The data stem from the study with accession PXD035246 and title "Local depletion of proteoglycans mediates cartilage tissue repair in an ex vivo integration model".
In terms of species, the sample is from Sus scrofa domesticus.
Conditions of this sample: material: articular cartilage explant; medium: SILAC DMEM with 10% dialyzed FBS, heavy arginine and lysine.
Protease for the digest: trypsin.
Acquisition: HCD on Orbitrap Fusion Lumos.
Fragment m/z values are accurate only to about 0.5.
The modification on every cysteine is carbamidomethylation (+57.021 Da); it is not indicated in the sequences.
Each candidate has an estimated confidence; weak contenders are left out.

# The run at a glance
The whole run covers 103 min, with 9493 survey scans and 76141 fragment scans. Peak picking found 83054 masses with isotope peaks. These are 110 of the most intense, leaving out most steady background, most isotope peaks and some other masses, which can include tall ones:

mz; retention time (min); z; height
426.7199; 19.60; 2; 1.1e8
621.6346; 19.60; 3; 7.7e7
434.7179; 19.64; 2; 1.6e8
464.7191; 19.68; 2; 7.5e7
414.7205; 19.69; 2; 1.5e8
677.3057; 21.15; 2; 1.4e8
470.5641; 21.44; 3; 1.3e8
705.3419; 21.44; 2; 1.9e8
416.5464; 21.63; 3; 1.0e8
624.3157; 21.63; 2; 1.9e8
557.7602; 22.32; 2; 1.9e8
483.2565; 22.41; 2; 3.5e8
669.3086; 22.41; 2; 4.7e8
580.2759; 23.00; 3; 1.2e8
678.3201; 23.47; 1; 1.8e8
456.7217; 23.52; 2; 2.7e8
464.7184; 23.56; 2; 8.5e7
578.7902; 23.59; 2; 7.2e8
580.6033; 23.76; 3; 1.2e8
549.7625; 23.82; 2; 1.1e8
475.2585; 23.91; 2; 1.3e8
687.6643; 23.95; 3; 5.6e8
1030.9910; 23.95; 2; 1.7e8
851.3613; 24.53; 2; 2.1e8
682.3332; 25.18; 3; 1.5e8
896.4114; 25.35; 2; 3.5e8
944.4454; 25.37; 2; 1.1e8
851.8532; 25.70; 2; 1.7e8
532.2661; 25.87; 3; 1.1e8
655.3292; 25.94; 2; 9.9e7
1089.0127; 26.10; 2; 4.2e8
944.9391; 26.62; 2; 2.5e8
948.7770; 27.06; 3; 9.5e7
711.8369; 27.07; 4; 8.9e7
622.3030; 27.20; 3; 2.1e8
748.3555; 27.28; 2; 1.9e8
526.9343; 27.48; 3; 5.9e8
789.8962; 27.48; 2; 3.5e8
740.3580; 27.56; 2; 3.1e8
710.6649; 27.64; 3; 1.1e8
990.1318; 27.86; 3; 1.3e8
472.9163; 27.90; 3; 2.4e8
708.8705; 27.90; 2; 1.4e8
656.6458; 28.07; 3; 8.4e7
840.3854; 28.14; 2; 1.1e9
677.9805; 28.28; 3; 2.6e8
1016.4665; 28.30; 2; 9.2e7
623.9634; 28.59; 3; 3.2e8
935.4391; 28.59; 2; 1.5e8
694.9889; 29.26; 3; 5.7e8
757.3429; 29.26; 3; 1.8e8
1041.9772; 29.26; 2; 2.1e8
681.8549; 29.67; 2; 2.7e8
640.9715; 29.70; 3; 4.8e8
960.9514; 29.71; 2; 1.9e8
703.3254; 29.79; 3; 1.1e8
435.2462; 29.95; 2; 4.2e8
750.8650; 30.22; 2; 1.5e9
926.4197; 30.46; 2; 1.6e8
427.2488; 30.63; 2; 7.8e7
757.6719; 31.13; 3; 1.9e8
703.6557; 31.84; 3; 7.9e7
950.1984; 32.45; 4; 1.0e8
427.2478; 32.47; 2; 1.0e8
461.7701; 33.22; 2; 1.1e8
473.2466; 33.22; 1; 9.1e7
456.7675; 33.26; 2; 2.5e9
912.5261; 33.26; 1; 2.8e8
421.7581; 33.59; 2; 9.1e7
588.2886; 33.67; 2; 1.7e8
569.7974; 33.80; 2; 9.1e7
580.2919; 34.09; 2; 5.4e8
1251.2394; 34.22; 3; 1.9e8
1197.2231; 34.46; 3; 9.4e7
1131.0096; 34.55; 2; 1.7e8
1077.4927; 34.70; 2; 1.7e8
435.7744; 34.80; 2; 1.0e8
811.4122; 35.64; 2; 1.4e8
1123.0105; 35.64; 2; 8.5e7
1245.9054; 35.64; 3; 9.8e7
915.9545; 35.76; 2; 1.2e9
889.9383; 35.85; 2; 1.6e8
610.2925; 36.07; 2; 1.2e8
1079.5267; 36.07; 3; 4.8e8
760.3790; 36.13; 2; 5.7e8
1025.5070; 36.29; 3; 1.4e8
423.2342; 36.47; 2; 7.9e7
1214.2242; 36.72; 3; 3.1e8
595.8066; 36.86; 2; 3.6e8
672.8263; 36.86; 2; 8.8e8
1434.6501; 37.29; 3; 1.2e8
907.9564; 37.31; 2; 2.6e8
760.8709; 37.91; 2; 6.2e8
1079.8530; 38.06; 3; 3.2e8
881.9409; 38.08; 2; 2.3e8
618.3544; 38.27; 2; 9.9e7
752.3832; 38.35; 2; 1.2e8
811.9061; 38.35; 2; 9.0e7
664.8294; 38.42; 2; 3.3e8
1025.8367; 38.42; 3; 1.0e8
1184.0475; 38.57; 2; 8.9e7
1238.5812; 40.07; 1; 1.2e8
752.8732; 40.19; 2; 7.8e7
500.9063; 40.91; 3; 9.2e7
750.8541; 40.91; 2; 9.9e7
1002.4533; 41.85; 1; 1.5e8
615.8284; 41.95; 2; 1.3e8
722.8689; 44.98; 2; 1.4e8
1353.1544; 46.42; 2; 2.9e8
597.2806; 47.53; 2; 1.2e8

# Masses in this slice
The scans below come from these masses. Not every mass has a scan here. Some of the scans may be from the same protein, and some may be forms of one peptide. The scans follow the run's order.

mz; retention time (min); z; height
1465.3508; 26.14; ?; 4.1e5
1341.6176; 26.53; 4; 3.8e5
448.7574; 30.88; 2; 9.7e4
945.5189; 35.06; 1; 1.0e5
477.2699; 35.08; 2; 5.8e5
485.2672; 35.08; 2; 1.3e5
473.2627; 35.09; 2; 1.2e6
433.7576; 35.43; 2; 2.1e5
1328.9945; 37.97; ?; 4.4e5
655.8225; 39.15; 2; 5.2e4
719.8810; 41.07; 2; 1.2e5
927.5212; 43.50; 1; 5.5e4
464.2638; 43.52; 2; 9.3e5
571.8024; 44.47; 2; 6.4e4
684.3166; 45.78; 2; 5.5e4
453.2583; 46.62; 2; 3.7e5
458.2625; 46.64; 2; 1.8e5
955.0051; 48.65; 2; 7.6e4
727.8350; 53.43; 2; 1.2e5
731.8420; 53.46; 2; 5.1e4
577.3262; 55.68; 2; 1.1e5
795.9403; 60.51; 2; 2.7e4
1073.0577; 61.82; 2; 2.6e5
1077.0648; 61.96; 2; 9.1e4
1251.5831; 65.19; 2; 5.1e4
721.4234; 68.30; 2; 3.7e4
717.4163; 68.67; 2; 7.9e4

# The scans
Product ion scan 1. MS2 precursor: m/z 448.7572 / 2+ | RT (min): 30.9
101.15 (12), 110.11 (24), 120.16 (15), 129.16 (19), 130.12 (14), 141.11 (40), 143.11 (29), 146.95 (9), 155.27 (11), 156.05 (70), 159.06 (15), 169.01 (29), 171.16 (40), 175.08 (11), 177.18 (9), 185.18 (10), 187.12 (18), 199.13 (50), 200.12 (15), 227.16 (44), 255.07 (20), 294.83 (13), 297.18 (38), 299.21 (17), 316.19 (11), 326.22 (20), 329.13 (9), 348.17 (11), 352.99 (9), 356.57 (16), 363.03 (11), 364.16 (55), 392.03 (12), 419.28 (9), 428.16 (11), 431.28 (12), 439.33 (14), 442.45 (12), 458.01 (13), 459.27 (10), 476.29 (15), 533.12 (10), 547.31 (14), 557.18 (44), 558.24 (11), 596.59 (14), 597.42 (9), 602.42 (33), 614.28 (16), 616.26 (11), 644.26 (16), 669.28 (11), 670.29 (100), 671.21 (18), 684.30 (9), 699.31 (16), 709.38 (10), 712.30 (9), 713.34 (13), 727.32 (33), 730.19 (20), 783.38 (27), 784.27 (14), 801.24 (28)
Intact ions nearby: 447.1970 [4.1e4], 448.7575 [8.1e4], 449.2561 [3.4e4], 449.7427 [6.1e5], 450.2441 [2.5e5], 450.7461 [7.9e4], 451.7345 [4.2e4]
Fragment annotation:
670.29,y5
199.13,a2
557.18,y4
227.16,b2
783.38,y6
671.21,y5+i
299.21,y2
784.27,y6+i
428.16,y3
558.24,y4+i
185.18,y1
712.30,b6
Likeliest peptide: ILIEENR[Label:13C(6)15N(4)], 0.99

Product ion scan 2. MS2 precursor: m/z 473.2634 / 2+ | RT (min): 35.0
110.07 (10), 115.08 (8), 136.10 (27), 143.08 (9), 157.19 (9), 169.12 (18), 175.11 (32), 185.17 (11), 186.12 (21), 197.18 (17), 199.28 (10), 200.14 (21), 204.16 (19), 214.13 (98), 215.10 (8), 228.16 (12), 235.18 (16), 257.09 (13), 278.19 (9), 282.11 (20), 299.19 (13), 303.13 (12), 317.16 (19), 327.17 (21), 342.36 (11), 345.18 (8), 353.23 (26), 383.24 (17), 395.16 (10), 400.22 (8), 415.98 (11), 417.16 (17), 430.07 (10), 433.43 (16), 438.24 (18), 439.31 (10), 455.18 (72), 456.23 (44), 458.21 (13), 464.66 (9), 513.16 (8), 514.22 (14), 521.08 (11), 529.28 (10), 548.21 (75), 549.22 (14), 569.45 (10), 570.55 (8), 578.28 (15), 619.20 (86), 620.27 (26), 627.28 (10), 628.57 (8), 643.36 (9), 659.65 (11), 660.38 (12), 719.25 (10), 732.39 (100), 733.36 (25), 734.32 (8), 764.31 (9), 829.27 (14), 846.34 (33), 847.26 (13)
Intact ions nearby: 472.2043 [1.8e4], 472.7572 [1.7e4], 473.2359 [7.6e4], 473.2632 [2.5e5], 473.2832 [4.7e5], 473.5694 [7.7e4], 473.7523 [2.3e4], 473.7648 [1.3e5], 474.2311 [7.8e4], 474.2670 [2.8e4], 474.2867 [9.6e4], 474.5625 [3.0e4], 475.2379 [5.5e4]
Fragment annotation:
732.39,y7
214.13,b2
619.20,y6
548.21,y5
846.34,y8
620.27,y6+i
733.36,y7+i
327.17,b3
186.12,a2 or y2-H2O
204.16,y2
417.16,y4
549.22,y5+i
299.19,a3
847.26,y8+i
303.13,y3
529.28,b5
643.36,b6
Likeliest peptide: VNLAMNVGK, 0.99

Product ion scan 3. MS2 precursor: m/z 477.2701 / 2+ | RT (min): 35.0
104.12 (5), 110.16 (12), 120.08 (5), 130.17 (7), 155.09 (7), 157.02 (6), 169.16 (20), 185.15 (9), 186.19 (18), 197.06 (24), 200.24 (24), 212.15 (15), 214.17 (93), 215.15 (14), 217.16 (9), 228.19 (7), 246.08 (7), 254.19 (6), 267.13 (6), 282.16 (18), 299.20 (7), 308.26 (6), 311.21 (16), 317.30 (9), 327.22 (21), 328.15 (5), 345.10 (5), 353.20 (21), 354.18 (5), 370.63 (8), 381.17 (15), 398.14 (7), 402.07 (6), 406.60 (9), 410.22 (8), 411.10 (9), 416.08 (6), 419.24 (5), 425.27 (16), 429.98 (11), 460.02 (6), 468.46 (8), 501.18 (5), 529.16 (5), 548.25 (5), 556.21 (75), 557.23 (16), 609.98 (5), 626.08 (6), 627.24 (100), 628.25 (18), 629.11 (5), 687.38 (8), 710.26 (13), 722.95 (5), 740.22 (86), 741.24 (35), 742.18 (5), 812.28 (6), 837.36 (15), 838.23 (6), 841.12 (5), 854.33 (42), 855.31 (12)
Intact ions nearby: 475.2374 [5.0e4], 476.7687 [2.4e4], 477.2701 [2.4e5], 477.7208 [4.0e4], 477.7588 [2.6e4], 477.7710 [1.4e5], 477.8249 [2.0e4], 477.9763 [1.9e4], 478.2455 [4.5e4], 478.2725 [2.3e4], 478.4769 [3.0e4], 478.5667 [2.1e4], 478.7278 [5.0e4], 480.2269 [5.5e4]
Relative to scan 2, the neutral mass is about 8.01 Da heavier. Recurring here: that scan's b2, b3 and b5. Shifted by that mass: that scan's y2 to 212.15, y3 to 311.21, y4 to 425.27, y5 to 556.21, y6 to 627.24.
Fragment annotation:
627.24,y6
214.17,b2
740.22,y7
556.21,y5
854.33,y8
741.24,y7+i
197.06,b2-NH3
327.22,b3
186.19,a2
628.25,y6+i
557.23,y5+i
425.27,y4
311.21,y3
212.15,y2
381.17,b4-NH3
837.36,y8-NH3
855.31,y8+i
468.46,prec-H2O^2
155.09,y1
299.20,a3
398.14,b4
838.23,y8-NH3+i
104.12,imm M
529.16,b5
Likeliest peptide: VNLAMNVGK[Label:13C(6)15N(2)], 0.99

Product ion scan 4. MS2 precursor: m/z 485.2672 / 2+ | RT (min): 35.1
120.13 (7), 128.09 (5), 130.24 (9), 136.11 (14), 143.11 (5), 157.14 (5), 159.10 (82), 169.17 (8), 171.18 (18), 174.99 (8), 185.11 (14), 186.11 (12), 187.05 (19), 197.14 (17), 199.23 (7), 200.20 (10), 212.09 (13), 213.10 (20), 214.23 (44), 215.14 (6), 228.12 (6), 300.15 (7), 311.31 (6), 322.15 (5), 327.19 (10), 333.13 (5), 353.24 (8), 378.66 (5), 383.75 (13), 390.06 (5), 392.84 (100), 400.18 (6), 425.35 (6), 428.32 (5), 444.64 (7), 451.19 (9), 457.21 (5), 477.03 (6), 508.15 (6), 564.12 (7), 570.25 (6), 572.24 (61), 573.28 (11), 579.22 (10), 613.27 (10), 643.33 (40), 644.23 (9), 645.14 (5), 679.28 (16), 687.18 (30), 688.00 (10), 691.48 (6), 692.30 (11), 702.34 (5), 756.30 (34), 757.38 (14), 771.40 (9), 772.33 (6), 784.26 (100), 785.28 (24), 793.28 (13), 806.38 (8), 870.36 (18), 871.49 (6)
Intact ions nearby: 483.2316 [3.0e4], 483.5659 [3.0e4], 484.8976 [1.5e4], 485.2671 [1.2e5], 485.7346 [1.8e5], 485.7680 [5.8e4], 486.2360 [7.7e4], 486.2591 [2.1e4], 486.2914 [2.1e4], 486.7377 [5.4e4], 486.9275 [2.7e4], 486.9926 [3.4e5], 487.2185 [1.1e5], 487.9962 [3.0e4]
Compared with scan 3, the neutral mass is about 15.99 Da heavier. Shared peaks include that scan's b2, b3, y2, y3 and y4. Moved by the same mass: that scan's y5 to 572.24, y6 to 643.33, y7 to 756.30, y8 to 870.36.
Fragment annotation:
572.24,y5
214.23,b2
643.33,y6
756.30,y7
213.10,y4^2
870.36,y8
197.14,b2-NH3
757.38,y7+i
212.09,y2
573.28,y5+i
327.19,b3
644.23,y6+i
871.49,y8+i
425.35,y4
311.31,y3
378.66,y7^2
322.15,y6^2
Likeliest peptide: VNLAM[Oxidation]NVGK[Label:13C(6)15N(2)], 0.99

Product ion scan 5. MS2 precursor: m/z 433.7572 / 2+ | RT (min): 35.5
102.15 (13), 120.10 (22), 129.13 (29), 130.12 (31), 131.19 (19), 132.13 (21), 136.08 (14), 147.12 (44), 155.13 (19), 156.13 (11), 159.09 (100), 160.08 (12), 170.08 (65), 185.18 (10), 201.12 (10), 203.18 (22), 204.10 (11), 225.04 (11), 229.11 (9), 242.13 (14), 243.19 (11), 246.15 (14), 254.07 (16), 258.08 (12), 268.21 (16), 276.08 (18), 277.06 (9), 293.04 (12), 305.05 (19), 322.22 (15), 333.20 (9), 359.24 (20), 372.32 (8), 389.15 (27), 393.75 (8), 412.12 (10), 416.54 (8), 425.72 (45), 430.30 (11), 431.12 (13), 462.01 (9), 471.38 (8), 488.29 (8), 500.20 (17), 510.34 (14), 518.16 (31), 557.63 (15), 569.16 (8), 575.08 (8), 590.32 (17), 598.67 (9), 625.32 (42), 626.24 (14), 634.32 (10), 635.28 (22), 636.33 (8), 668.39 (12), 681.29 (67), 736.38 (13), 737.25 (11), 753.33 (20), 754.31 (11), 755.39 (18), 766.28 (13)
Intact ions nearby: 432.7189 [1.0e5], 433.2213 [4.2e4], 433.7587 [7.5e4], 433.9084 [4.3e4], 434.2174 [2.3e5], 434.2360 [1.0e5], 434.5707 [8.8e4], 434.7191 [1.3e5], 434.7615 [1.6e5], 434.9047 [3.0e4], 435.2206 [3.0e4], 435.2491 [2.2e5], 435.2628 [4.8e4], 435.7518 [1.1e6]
Fragment annotation:
425.72,prec-NH3^2
625.32,y5
753.33,y6
155.13,y1
268.21,y2
510.34,y4
626.24,y5+i
242.13,b2
754.31,y6+i
225.04,b2-NH3
Likeliest peptide: LQDLELK[Label:13C(6)15N(2)], 0.75

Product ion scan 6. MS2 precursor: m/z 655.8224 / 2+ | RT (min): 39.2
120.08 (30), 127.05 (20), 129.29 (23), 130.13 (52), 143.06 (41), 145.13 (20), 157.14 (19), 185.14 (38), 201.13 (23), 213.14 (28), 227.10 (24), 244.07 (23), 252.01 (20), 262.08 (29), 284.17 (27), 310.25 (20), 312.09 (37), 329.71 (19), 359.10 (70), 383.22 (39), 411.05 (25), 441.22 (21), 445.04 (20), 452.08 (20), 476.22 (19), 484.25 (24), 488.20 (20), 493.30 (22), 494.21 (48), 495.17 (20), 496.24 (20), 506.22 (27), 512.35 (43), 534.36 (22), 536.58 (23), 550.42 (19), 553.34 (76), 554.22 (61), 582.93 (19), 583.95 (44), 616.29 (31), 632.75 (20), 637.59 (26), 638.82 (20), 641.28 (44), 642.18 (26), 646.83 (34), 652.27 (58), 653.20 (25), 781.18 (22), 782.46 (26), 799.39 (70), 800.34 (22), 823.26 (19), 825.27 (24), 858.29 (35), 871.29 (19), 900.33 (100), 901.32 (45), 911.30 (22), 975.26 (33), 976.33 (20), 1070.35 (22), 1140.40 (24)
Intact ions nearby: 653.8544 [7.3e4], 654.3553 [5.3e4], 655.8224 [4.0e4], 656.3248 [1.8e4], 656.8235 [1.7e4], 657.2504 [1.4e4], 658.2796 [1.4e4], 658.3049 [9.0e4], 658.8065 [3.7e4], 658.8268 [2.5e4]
Fragment annotation:
900.33,y8
553.34,y5
799.39,y7
359.10,y3
652.27,y6
494.21,b5-H2O
901.32,y8+i
641.28,b6-H2O
512.35,b5
312.09,b3
646.83,prec-H2O^2
120.08,imm F
262.08,y2
284.17,a3
411.05,b4
653.20,y6+i
484.25,a5
244.07,y2-H2O
800.34,y7+i
496.24,y4
Likeliest peptide: [Gln->pyro-Glu]-QAEVTFVGHPDK, 0.99

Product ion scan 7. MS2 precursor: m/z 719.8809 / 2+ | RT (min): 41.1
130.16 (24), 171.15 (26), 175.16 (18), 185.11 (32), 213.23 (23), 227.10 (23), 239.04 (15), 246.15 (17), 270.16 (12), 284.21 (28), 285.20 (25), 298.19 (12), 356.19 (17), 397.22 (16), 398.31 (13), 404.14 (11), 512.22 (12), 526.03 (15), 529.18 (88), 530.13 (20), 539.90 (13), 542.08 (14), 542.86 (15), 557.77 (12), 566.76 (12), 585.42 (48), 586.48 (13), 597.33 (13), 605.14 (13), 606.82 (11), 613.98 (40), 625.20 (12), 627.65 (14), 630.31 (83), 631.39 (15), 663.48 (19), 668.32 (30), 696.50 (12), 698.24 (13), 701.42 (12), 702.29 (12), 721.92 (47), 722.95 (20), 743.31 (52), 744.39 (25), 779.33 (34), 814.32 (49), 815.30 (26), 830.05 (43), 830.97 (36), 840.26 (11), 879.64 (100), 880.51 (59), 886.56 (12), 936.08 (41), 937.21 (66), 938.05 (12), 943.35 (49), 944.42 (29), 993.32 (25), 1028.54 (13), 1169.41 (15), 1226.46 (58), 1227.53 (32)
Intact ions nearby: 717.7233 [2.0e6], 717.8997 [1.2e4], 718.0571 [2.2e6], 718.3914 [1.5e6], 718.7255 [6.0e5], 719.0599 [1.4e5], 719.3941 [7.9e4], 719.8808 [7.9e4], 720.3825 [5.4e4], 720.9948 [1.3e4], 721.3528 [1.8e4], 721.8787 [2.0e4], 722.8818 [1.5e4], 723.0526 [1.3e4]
Fragment annotation:
529.18,y5
630.31,y6
1226.46,y12
743.31,y7
943.35,y9
814.32,y8
585.42,y11^2
613.98,y12^2
185.11,a2
1227.53,y12+i
944.42,y9+i
815.30,y8+i
744.39,y7+i
530.13,y5+i
663.48,y13^2
175.16,y1
246.15,y2
1169.41,y11
631.39,y6+i
270.16,b3
625.20,b6
512.22,y5-NH3
Likeliest peptide: LVGPEEALTPGEAR, 0.99

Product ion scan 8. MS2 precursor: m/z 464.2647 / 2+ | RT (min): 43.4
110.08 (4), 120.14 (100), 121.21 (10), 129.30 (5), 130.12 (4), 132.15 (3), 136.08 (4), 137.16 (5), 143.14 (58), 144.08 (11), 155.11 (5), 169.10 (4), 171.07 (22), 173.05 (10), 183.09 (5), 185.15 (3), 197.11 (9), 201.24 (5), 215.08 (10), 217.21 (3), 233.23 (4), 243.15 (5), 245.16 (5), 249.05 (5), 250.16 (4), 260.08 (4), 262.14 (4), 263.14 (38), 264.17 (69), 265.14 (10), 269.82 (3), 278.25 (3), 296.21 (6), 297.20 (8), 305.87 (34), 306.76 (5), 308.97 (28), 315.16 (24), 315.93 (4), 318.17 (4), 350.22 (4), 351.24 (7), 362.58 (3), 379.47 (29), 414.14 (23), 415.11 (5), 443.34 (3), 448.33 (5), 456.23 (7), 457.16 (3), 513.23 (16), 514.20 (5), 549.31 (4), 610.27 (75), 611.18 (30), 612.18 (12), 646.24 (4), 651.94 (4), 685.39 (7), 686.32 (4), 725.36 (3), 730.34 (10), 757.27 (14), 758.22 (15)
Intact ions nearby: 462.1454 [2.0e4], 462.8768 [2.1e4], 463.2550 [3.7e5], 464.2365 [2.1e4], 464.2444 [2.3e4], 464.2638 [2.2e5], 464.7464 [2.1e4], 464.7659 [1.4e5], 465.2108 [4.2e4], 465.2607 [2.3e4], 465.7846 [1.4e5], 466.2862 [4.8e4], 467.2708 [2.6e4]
Fragment annotation:
120.14,imm F
610.27,y5
143.14,a2
305.87,y5^2
611.18,y5+i
379.47,y6^2
315.16,y2
414.14,y3
171.07,b2
513.23,y4
757.27,y6
155.11,y1
318.17,b3
Likeliest peptide: GIFPVVCK[Label:13C(6)15N(2)], 0.99

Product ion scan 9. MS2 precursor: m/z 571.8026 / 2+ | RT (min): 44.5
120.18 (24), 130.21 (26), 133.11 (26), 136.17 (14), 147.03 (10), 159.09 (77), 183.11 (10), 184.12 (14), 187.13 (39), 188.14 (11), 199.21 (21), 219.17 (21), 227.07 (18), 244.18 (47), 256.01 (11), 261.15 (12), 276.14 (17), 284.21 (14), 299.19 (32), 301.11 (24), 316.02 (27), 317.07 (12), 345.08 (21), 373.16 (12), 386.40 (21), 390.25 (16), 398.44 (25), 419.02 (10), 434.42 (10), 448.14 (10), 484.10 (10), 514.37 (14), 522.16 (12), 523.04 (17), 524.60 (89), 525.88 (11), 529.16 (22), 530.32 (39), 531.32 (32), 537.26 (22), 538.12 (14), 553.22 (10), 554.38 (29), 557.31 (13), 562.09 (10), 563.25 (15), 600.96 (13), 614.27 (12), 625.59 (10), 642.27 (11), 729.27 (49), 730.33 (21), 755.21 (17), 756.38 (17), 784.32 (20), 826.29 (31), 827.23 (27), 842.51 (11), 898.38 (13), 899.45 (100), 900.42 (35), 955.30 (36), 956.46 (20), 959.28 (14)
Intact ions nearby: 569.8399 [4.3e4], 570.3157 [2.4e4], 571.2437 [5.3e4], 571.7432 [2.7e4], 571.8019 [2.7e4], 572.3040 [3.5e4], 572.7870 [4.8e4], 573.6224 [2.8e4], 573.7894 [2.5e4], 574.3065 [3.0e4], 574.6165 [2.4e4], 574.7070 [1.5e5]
Fragment annotation:
899.45,y9
729.27,y7
244.18,b2
900.42,y9+i
299.19,y3
398.44,y4
301.11,b3
529.16,y5
730.33,y7+i
227.07,b2-NH3
514.37,y10^2
284.21,b3-NH3
614.27,b6
842.51,y8
642.27,y6
484.10,b5-NH3
Likeliest peptide: DQGLSIMVSGK[Label:13C(6)15N(2)], 0.99

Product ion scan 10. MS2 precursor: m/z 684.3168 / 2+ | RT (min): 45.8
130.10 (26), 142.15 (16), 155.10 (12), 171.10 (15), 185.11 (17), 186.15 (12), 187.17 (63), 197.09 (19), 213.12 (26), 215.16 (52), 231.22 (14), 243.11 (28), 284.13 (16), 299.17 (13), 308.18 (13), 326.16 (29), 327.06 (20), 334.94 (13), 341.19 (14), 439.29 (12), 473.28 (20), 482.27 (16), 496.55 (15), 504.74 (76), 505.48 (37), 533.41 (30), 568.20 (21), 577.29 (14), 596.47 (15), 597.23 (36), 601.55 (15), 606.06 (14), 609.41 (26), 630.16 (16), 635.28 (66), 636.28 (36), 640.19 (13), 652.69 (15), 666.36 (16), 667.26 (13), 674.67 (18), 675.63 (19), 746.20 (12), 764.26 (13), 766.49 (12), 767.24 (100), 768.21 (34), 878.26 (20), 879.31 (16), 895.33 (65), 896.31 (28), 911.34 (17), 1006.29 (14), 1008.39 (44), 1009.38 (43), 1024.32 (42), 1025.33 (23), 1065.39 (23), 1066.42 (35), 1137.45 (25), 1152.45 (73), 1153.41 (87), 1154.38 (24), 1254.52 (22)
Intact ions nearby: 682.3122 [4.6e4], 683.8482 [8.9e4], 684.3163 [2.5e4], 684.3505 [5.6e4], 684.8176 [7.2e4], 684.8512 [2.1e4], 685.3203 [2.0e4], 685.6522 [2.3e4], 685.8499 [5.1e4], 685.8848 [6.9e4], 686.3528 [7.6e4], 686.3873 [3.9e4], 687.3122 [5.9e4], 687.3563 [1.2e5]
Fragment annotation:
767.24,y6
895.33,y7
1024.32,y8
597.23,y4
768.21,y6+i
326.16,b3-H2O
896.31,y7+i
1137.45,y9
1025.33,y8+i
473.28,b4
482.27,y3
640.19,b6-H2O
334.94,y2
Likeliest peptide: ETLEQGLDFCR, 0.99

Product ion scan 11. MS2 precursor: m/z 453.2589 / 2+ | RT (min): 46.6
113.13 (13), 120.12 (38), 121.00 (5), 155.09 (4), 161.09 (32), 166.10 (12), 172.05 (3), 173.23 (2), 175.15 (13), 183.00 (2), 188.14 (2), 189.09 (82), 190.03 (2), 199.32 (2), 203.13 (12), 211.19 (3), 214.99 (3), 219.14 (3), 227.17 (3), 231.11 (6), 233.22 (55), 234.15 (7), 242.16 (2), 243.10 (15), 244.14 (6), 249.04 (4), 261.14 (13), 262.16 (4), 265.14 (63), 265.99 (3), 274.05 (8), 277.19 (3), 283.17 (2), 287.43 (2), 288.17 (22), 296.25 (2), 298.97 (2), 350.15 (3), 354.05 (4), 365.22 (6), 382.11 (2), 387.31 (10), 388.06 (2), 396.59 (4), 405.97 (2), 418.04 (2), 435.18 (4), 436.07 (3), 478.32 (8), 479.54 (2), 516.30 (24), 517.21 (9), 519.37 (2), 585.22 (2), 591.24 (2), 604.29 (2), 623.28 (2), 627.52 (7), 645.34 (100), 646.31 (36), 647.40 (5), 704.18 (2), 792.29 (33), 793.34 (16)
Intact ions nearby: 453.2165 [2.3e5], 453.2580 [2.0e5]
Fragment annotation:
645.34,y5
233.22,a2
120.12,imm F
646.31,y5+i
792.29,y6
516.30,y4
793.34,y6+i
243.10,b2-H2O
175.15,y1
261.14,b2
387.31,y3
517.21,y4+i
274.05,y2
Likeliest peptide: LFEELVR, 0.99

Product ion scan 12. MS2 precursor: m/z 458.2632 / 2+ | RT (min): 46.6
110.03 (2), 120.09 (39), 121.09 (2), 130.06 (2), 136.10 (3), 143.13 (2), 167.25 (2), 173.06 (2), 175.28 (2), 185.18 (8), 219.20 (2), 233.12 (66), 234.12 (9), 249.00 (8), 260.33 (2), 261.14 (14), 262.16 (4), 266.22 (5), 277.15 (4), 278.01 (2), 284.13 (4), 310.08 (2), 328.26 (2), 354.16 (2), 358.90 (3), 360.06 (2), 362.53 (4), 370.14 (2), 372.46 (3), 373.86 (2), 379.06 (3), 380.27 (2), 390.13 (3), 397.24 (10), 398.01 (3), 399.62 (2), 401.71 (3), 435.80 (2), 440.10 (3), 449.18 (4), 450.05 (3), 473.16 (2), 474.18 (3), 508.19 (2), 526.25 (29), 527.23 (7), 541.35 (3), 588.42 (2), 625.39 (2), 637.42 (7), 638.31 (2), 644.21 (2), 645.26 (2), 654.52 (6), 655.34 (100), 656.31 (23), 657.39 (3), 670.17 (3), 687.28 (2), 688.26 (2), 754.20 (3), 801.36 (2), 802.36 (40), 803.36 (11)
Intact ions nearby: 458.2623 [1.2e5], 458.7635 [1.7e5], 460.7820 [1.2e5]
Relative to scan 11, the neutral mass is about 10.01 Da heavier. The peaks in common include scan 11's b2. Shifted by that mass: scan 11's y1 to 185.18, y2 to 284.13, y3 to 397.24, y4 to 526.25, y5 to 655.34.
Fragment annotation:
655.34,y5
233.12,a2
802.36,y6
120.09,imm F
526.25,y4
656.31,y5+i
261.14,b2
803.36,y6+i
397.24,y3
185.18,y1
527.23,y4+i
266.22,y2-H2O
284.13,y2
449.18,prec-H2O^2
401.71,y6^2
390.13,b3
Likeliest peptide: LFEELVR[Label:13C(6)15N(4)], 0.99

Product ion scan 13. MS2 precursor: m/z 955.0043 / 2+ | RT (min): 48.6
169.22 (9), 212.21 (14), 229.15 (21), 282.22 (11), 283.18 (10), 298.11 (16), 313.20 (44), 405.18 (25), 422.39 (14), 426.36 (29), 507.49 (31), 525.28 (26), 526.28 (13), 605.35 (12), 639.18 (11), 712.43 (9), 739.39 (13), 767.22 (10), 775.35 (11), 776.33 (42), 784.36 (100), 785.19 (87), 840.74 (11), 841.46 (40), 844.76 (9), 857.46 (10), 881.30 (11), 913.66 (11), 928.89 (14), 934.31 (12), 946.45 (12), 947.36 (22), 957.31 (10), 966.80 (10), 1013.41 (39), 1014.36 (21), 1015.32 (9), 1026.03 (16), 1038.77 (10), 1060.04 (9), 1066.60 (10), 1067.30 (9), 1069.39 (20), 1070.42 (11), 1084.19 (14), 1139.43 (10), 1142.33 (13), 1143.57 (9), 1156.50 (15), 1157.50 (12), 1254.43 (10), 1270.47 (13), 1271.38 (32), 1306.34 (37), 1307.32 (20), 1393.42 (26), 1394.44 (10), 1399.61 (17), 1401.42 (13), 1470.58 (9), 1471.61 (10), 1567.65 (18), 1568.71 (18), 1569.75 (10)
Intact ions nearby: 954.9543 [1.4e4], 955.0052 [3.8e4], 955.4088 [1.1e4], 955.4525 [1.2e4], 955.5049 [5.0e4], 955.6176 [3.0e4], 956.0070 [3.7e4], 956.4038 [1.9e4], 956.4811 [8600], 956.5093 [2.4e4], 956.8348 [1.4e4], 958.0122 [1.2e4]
Fragment annotation:
784.36,y15^2
313.20,y3
1271.38,b12
426.36,y4
525.28,y5
229.15,b2
1069.39,y10
1568.71,y15+i
1567.65,y15
1399.61,y13
1156.50,y11
212.21,y2
739.39,y7
1270.47,y12
1157.50,y11+i
1070.42,y10+i
639.18,b6
1139.43,y11-NH3
1254.43,b12-NH3
1471.61,y14+i
1470.58,y14
Likeliest peptide: IDLPAENSNSETIVITGK[Label:13C(6)15N(2)], 0.99

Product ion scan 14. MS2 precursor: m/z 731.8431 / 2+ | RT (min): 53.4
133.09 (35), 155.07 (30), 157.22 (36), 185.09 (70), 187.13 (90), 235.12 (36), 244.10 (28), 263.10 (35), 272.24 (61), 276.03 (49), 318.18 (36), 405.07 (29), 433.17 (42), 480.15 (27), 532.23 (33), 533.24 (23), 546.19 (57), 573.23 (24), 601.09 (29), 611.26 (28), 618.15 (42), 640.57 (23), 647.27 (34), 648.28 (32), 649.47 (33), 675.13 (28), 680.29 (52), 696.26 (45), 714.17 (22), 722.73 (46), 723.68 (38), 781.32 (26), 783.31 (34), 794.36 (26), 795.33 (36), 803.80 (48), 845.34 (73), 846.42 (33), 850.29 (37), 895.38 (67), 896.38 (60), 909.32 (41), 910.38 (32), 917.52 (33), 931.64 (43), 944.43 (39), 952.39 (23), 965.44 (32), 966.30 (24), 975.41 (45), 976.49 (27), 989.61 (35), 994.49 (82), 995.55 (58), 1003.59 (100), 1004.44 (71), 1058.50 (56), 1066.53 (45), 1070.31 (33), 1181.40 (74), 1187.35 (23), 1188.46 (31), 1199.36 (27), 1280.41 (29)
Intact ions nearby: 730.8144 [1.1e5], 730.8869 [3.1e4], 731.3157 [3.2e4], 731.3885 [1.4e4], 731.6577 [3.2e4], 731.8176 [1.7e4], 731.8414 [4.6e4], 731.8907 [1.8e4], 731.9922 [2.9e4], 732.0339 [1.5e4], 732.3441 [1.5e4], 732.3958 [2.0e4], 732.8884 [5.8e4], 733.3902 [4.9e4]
Fragment annotation:
845.34,y6
546.19,y4
1058.50,y8
276.03,b2
722.73,prec-H2O^2
618.15,b5
433.17,y3
944.43,y7
318.18,y2
133.09,a1
846.42,y6+i
155.07,y1
1280.41,a10
405.07,b3
601.09,b5-NH3
714.17,b6-NH3
Likeliest peptide: CDENVLWLDYK[Label:13C(6)15N(2)], 0.99

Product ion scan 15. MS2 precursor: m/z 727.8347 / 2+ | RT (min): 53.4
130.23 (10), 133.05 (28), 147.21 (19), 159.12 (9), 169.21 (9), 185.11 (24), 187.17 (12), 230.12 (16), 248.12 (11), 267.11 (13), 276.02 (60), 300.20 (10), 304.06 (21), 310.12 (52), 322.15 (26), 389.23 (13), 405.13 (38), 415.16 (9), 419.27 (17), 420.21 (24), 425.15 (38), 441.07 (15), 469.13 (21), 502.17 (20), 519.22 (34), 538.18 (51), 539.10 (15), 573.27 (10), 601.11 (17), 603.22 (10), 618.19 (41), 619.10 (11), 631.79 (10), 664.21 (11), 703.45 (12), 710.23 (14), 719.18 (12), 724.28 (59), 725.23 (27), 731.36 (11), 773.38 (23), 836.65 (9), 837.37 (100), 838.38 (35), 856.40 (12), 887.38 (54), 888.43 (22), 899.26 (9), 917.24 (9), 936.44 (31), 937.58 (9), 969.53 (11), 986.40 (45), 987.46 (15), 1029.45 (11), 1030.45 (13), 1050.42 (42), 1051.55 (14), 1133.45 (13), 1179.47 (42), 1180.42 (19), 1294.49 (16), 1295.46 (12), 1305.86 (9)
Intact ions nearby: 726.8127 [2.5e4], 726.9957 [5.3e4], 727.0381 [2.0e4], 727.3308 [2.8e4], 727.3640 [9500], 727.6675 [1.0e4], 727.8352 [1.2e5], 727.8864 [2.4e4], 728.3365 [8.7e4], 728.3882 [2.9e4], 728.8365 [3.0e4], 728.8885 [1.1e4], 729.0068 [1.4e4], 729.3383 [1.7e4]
Relative to scan 14, this peptide measures about 8.02 Da lighter. Shared peaks include scan 14's b2, b3 and b5. Shifted by that mass: that scan's y2 to 310.12, y3 to 425.15, y4 to 538.18, y6 to 837.37, y7 to 936.44.
Fragment annotation:
837.37,y6
276.02,b2
724.28,y5
310.12,y2
538.18,y4
1050.42,y8
1179.47,y9
618.19,b5
405.13,b3
425.15,y3
838.38,y6+i
519.22,b4
936.44,y7
133.05,a1
725.23,y5+i
1180.42,y9+i
601.11,b5-NH3
419.27,y6^2
1294.49,y10
539.10,y4+i
1051.55,y8+i
1030.45,b8
1295.46,y10+i
248.12,a2
731.36,b6
619.10,b5+i
159.12,imm W
899.26,b7-H2O
937.58,y7+i
917.24,b7
Likeliest peptide: CDENVLWLDYK, 0.99

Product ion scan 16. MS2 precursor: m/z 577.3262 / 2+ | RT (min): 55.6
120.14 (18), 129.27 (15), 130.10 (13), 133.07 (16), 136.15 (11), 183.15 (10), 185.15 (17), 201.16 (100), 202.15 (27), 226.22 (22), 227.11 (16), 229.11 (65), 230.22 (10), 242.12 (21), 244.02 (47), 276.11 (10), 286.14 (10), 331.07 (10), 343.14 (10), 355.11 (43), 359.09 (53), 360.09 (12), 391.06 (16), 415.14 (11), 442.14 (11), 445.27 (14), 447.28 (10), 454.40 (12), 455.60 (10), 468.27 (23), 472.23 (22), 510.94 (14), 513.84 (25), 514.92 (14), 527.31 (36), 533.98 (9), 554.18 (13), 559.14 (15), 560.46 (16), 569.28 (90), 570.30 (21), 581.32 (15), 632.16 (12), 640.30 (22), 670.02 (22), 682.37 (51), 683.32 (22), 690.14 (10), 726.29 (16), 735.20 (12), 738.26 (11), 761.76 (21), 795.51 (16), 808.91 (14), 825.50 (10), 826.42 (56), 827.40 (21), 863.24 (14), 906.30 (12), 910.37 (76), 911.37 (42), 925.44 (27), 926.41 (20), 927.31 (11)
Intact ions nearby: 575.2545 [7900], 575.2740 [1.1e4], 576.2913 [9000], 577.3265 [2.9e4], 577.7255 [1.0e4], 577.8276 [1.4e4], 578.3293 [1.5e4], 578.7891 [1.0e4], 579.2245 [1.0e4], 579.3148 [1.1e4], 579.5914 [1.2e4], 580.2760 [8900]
Fragment annotation:
569.28,y5
910.37,y8
359.09,b3
682.37,y6
244.02,b2
355.11,y3
911.37,y8+i
468.27,y4
472.23,b4
683.32,y6+i
570.30,y5+i
242.12,y2
185.15,y1
795.51,y7
360.09,b3+i
331.07,a3
Likeliest peptide: DQDLITIIGR[Label:13C(6)15N(4)], 0.99

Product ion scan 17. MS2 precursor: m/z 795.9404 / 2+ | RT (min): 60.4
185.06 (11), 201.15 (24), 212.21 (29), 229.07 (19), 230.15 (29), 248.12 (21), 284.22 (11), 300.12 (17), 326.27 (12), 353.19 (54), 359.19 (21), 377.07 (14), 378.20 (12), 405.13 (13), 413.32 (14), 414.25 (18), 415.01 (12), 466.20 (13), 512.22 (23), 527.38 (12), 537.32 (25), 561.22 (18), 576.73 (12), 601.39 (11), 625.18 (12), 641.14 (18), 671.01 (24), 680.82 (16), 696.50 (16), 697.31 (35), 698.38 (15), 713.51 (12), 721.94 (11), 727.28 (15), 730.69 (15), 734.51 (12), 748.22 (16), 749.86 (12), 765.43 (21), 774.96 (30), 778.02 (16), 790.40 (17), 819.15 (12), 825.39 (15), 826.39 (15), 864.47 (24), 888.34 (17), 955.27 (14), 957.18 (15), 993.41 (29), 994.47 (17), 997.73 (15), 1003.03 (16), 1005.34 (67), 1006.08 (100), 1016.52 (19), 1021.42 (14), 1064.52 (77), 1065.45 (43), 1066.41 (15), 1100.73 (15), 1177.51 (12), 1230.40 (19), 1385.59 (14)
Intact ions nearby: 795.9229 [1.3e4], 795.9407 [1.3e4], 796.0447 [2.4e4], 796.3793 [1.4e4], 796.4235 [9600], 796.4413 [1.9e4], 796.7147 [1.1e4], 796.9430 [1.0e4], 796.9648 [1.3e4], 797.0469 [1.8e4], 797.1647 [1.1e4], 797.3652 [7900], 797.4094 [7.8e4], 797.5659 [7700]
Fragment annotation:
1064.52,y10
353.19,y3
1065.45,y10+i
993.41,y9
537.32,y5
201.15,a2
864.47,y8
765.43,y7
229.07,b2
414.25,b4
994.47,y9+i
300.12,b3
727.28,b7
466.20,y4
1177.51,y11
527.38,b5
185.06,y1
Likeliest peptide: DLANIAEVEVAIPAR[Label:13C(6)15N(4)], 0.99

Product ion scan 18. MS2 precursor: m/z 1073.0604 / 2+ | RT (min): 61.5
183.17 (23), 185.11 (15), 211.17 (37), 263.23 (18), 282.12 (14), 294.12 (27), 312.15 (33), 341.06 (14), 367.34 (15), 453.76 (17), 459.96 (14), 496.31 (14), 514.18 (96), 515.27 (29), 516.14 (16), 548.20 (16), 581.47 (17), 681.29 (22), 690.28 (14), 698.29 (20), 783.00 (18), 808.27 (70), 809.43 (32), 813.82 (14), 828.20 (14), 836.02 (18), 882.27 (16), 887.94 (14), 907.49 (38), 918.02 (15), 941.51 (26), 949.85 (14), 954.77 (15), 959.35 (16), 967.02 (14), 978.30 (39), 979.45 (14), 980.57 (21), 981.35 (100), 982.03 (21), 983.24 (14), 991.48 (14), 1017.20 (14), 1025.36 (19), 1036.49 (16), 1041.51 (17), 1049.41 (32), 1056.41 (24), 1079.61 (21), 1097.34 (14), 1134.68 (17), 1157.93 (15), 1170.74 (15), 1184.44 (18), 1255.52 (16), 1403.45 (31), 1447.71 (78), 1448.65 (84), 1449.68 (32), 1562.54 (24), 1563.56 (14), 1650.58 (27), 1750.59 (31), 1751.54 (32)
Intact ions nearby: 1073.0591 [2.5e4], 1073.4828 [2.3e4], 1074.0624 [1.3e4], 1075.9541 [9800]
Fragment annotation:
981.35,y20^2
1447.71,y15
808.27,y8
978.30,y10
907.49,y9
1049.41,y11
809.43,y8+i
1751.54,y18+i
1750.59,y18
294.12,y2
1562.54,y16
698.29,b7
1025.36,b10
185.11,b2
1563.56,y16+i
979.45,y10+i
496.31,b5
282.12,b3
Likeliest peptide: LAPITSDPTEAAAVGAVEASFK, 0.99

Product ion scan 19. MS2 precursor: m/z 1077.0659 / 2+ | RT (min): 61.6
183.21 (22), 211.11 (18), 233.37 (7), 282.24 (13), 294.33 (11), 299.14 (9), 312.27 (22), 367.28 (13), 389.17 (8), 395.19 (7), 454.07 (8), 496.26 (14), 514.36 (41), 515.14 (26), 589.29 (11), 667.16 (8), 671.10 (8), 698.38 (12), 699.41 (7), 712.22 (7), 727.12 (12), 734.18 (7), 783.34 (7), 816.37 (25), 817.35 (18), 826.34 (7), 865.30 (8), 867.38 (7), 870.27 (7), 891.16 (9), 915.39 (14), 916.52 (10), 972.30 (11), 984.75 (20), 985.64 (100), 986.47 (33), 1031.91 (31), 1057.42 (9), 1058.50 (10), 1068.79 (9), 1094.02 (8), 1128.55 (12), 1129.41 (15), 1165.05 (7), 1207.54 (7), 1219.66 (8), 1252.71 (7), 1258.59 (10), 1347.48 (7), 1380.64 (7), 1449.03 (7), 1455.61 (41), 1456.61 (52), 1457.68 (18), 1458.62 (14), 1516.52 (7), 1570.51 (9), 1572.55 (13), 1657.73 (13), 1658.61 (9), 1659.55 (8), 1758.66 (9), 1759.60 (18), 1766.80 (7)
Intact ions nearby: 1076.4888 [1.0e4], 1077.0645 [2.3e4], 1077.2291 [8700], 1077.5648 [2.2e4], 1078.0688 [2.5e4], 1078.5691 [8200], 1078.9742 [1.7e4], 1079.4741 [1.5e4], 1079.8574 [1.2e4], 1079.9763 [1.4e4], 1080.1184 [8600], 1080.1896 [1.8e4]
Relative to scan 18, this peptide measures about 8.01 Da heavier. The peaks in common include scan 18's b3, b5 and b7. Moved by the same mass: that scan's y8 to 816.37, y9 to 915.39, y11 to 1057.42, y15 to 1455.61, y18 to 1758.66.
Fragment annotation:
1455.61,y15
816.37,y8
915.39,y9
496.26,b5
282.24,b3
1657.73,y17
367.28,a4
1128.55,y12
698.38,b7
589.29,y5
916.52,y9+i
1068.79,prec-NH3^2
1658.61,y17+i
1057.42,y11
1758.66,y18
389.17,y3
395.19,b4
Likeliest peptide: LAPITSDPTEAAAVGAVEASFK[Label:13C(6)15N(2)], 0.99

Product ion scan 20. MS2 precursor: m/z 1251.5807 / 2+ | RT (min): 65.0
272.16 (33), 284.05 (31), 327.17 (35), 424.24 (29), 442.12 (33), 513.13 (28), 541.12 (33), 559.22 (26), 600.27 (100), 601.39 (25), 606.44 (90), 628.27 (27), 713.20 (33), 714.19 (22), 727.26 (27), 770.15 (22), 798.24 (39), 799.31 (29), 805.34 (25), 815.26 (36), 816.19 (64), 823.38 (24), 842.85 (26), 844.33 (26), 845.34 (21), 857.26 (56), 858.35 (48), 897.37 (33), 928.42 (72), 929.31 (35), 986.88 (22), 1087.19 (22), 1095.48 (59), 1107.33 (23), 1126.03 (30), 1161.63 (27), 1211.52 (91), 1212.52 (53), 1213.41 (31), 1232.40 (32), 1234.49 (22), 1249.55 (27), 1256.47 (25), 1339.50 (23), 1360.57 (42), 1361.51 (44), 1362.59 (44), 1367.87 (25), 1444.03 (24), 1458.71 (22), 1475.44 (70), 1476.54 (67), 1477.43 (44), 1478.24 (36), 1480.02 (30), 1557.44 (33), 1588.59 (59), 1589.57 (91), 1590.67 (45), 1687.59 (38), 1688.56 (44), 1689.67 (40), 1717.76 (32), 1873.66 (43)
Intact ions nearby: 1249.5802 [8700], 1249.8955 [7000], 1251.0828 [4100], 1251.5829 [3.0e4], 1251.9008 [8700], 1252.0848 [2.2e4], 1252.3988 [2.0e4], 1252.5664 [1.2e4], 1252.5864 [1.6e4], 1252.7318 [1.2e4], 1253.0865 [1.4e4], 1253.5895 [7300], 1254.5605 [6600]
Fragment annotation:
600.27,y6
1475.44,y14
1476.54,y14+i
1588.59,y15
1361.51,y13+i
1688.56,y16+i
1360.57,y13
798.24,b9-NH3
1687.59,y16
815.26,b9
327.17,y3
713.20,y7
897.37,b10-NH3
442.12,b5-H2O
541.12,b6-H2O
1232.40,y11
513.13,y5
727.26,b8-NH3
844.33,y8
559.22,b6
601.39,y6+i
Likeliest peptide: AEGSDVANAVLDGADCIMLSGETAK[Label:13C(6)15N(2)], 0.90

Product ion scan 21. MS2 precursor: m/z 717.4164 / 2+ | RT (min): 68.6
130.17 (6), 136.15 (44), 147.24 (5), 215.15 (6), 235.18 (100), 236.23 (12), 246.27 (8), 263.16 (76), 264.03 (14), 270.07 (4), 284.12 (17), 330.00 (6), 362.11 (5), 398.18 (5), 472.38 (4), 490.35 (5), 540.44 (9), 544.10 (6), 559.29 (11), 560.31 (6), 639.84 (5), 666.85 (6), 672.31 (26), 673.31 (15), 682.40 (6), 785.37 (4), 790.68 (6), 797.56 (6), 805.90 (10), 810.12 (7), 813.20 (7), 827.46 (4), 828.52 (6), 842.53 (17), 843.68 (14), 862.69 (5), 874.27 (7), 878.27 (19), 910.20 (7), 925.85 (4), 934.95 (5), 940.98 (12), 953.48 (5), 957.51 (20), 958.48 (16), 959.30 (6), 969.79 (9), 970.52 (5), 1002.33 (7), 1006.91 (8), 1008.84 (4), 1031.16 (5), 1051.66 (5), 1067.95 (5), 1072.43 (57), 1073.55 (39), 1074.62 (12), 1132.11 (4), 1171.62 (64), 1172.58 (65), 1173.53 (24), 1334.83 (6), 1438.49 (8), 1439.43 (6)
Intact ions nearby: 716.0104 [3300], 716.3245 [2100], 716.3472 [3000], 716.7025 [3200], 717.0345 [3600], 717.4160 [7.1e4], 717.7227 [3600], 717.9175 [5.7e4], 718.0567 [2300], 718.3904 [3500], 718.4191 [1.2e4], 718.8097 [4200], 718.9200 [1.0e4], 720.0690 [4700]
Fragment annotation:
235.18,a2
263.16,b2
1171.62,y11
1072.43,y10
136.15,imm Y
1073.55,y10+i
672.31,y6
957.51,y9
842.53,y8
673.31,y6+i
559.29,y5
362.11,b3
785.37,y7
472.38,y4
Likeliest peptide: VYVDDGLISLLVK, 0.99

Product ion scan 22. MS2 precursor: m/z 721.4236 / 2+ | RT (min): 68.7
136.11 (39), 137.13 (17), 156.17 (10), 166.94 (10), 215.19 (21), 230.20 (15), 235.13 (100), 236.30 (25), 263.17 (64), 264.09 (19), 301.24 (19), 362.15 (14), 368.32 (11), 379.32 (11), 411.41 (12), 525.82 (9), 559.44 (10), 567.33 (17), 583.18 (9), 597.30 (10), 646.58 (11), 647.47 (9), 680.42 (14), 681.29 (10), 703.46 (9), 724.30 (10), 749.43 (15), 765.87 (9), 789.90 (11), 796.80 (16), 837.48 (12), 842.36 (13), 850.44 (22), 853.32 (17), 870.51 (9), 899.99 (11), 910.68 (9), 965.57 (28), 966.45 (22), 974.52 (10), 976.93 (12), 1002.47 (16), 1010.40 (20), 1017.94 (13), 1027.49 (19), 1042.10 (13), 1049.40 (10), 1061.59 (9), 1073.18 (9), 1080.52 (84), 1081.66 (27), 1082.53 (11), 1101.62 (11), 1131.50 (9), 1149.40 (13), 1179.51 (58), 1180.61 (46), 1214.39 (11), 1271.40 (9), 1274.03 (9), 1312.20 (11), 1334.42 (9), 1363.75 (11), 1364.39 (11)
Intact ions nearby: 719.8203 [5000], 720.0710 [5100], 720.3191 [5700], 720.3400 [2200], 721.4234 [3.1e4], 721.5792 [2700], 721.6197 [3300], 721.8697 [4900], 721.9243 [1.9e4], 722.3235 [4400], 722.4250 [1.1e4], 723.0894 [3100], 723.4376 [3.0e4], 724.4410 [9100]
Relative to scan 21, this peptide measures about 8.01 Da heavier. Shared peaks include scan 21's b2 and b3. Moved by the same mass: that scan's y5 to 567.33, y6 to 680.42, y8 to 850.44, y9 to 965.57, y10 to 1080.52.
Fragment annotation:
235.13,a2
1080.52,y10
263.17,b2
1179.51,y11
1180.61,y11+i
136.11,imm Y
965.57,y9
1081.66,y10+i
850.44,y8
567.33,y5
680.42,y6
362.15,b3
Likeliest peptide: VYVDDGLISLLVK[Label:13C(6)15N(2)], 0.99

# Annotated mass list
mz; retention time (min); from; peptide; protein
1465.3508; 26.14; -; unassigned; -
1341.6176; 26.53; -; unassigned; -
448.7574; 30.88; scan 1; ILIEENR[Label:13C(6)15N(4)]; PLOD3
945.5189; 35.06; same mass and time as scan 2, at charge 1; VNLAMNVGK; PKM
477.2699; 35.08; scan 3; VNLAMNVGK[Label:13C(6)15N(2)]; PKM
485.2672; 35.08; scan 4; VNLAM[Oxidation]NVGK[Label:13C(6)15N(2)]; PKM
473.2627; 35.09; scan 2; VNLAMNVGK; PKM
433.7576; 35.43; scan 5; LQDLELK[Label:13C(6)15N(2)] (uncertain); HDLBP, if the peptide is right
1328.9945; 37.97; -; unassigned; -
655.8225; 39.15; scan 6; [Gln->pyro-Glu]-QAEVTFVGHPDK; NID1
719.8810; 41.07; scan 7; LVGPEEALTPGEAR; PLOD3
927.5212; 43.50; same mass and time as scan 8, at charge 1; GIFPVVCK[Label:13C(6)15N(2)]; PKM
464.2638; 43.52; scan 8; GIFPVVCK[Label:13C(6)15N(2)]; PKM
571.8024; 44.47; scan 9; DQGLSIMVSGK[Label:13C(6)15N(2)]; HDLBP
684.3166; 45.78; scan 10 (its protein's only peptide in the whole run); ETLEQGLDFCR; LSS (rests on one peptide)
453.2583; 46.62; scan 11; LFEELVR; a variant or close relative of PKM
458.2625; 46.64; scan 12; LFEELVR[Label:13C(6)15N(4)]; a variant or close relative of PKM
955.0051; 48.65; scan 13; IDLPAENSNSETIVITGK[Label:13C(6)15N(2)]; HDLBP
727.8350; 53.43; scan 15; CDENVLWLDYK; PKM
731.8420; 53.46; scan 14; CDENVLWLDYK[Label:13C(6)15N(2)]; PKM
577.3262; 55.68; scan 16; DQDLITIIGR[Label:13C(6)15N(4)]; HDLBP
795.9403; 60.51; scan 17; DLANIAEVEVAIPAR[Label:13C(6)15N(4)]; HDLBP
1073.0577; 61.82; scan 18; LAPITSDPTEAAAVGAVEASFK; PKM
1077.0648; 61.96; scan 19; LAPITSDPTEAAAVGAVEASFK[Label:13C(6)15N(2)]; PKM
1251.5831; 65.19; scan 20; AEGSDVANAVLDGADCIMLSGETAK[Label:13C(6)15N(2)]; PKM
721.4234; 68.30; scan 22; VYVDDGLISLLVK[Label:13C(6)15N(2)]; PKM
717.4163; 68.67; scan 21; VYVDDGLISLLVK; PKM

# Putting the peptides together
- Scans 1 and 7: 2 peptides of procollagen-lysine 5-dioxygenase (PLOD3, A0A8D0LU91). These scans cover residues 365-378 and 411-417 of its 745 residues.
- Scans 2, 3, 4, 8, 11, 12, 14, 15, 18, 19, 20, 21 and 22: 7 peptides of Pyruvate kinase (PKM, A0A0B8S031) or of its close relatives.
- Scans 9, 13, 16 and 17: 4 peptides of Vigilin (HDLBP, A0A0B8S073). These scans cover residues 122-132, 615-632, 649-663 and 770-779 of its 1268 residues. Scan 5 may belong here too.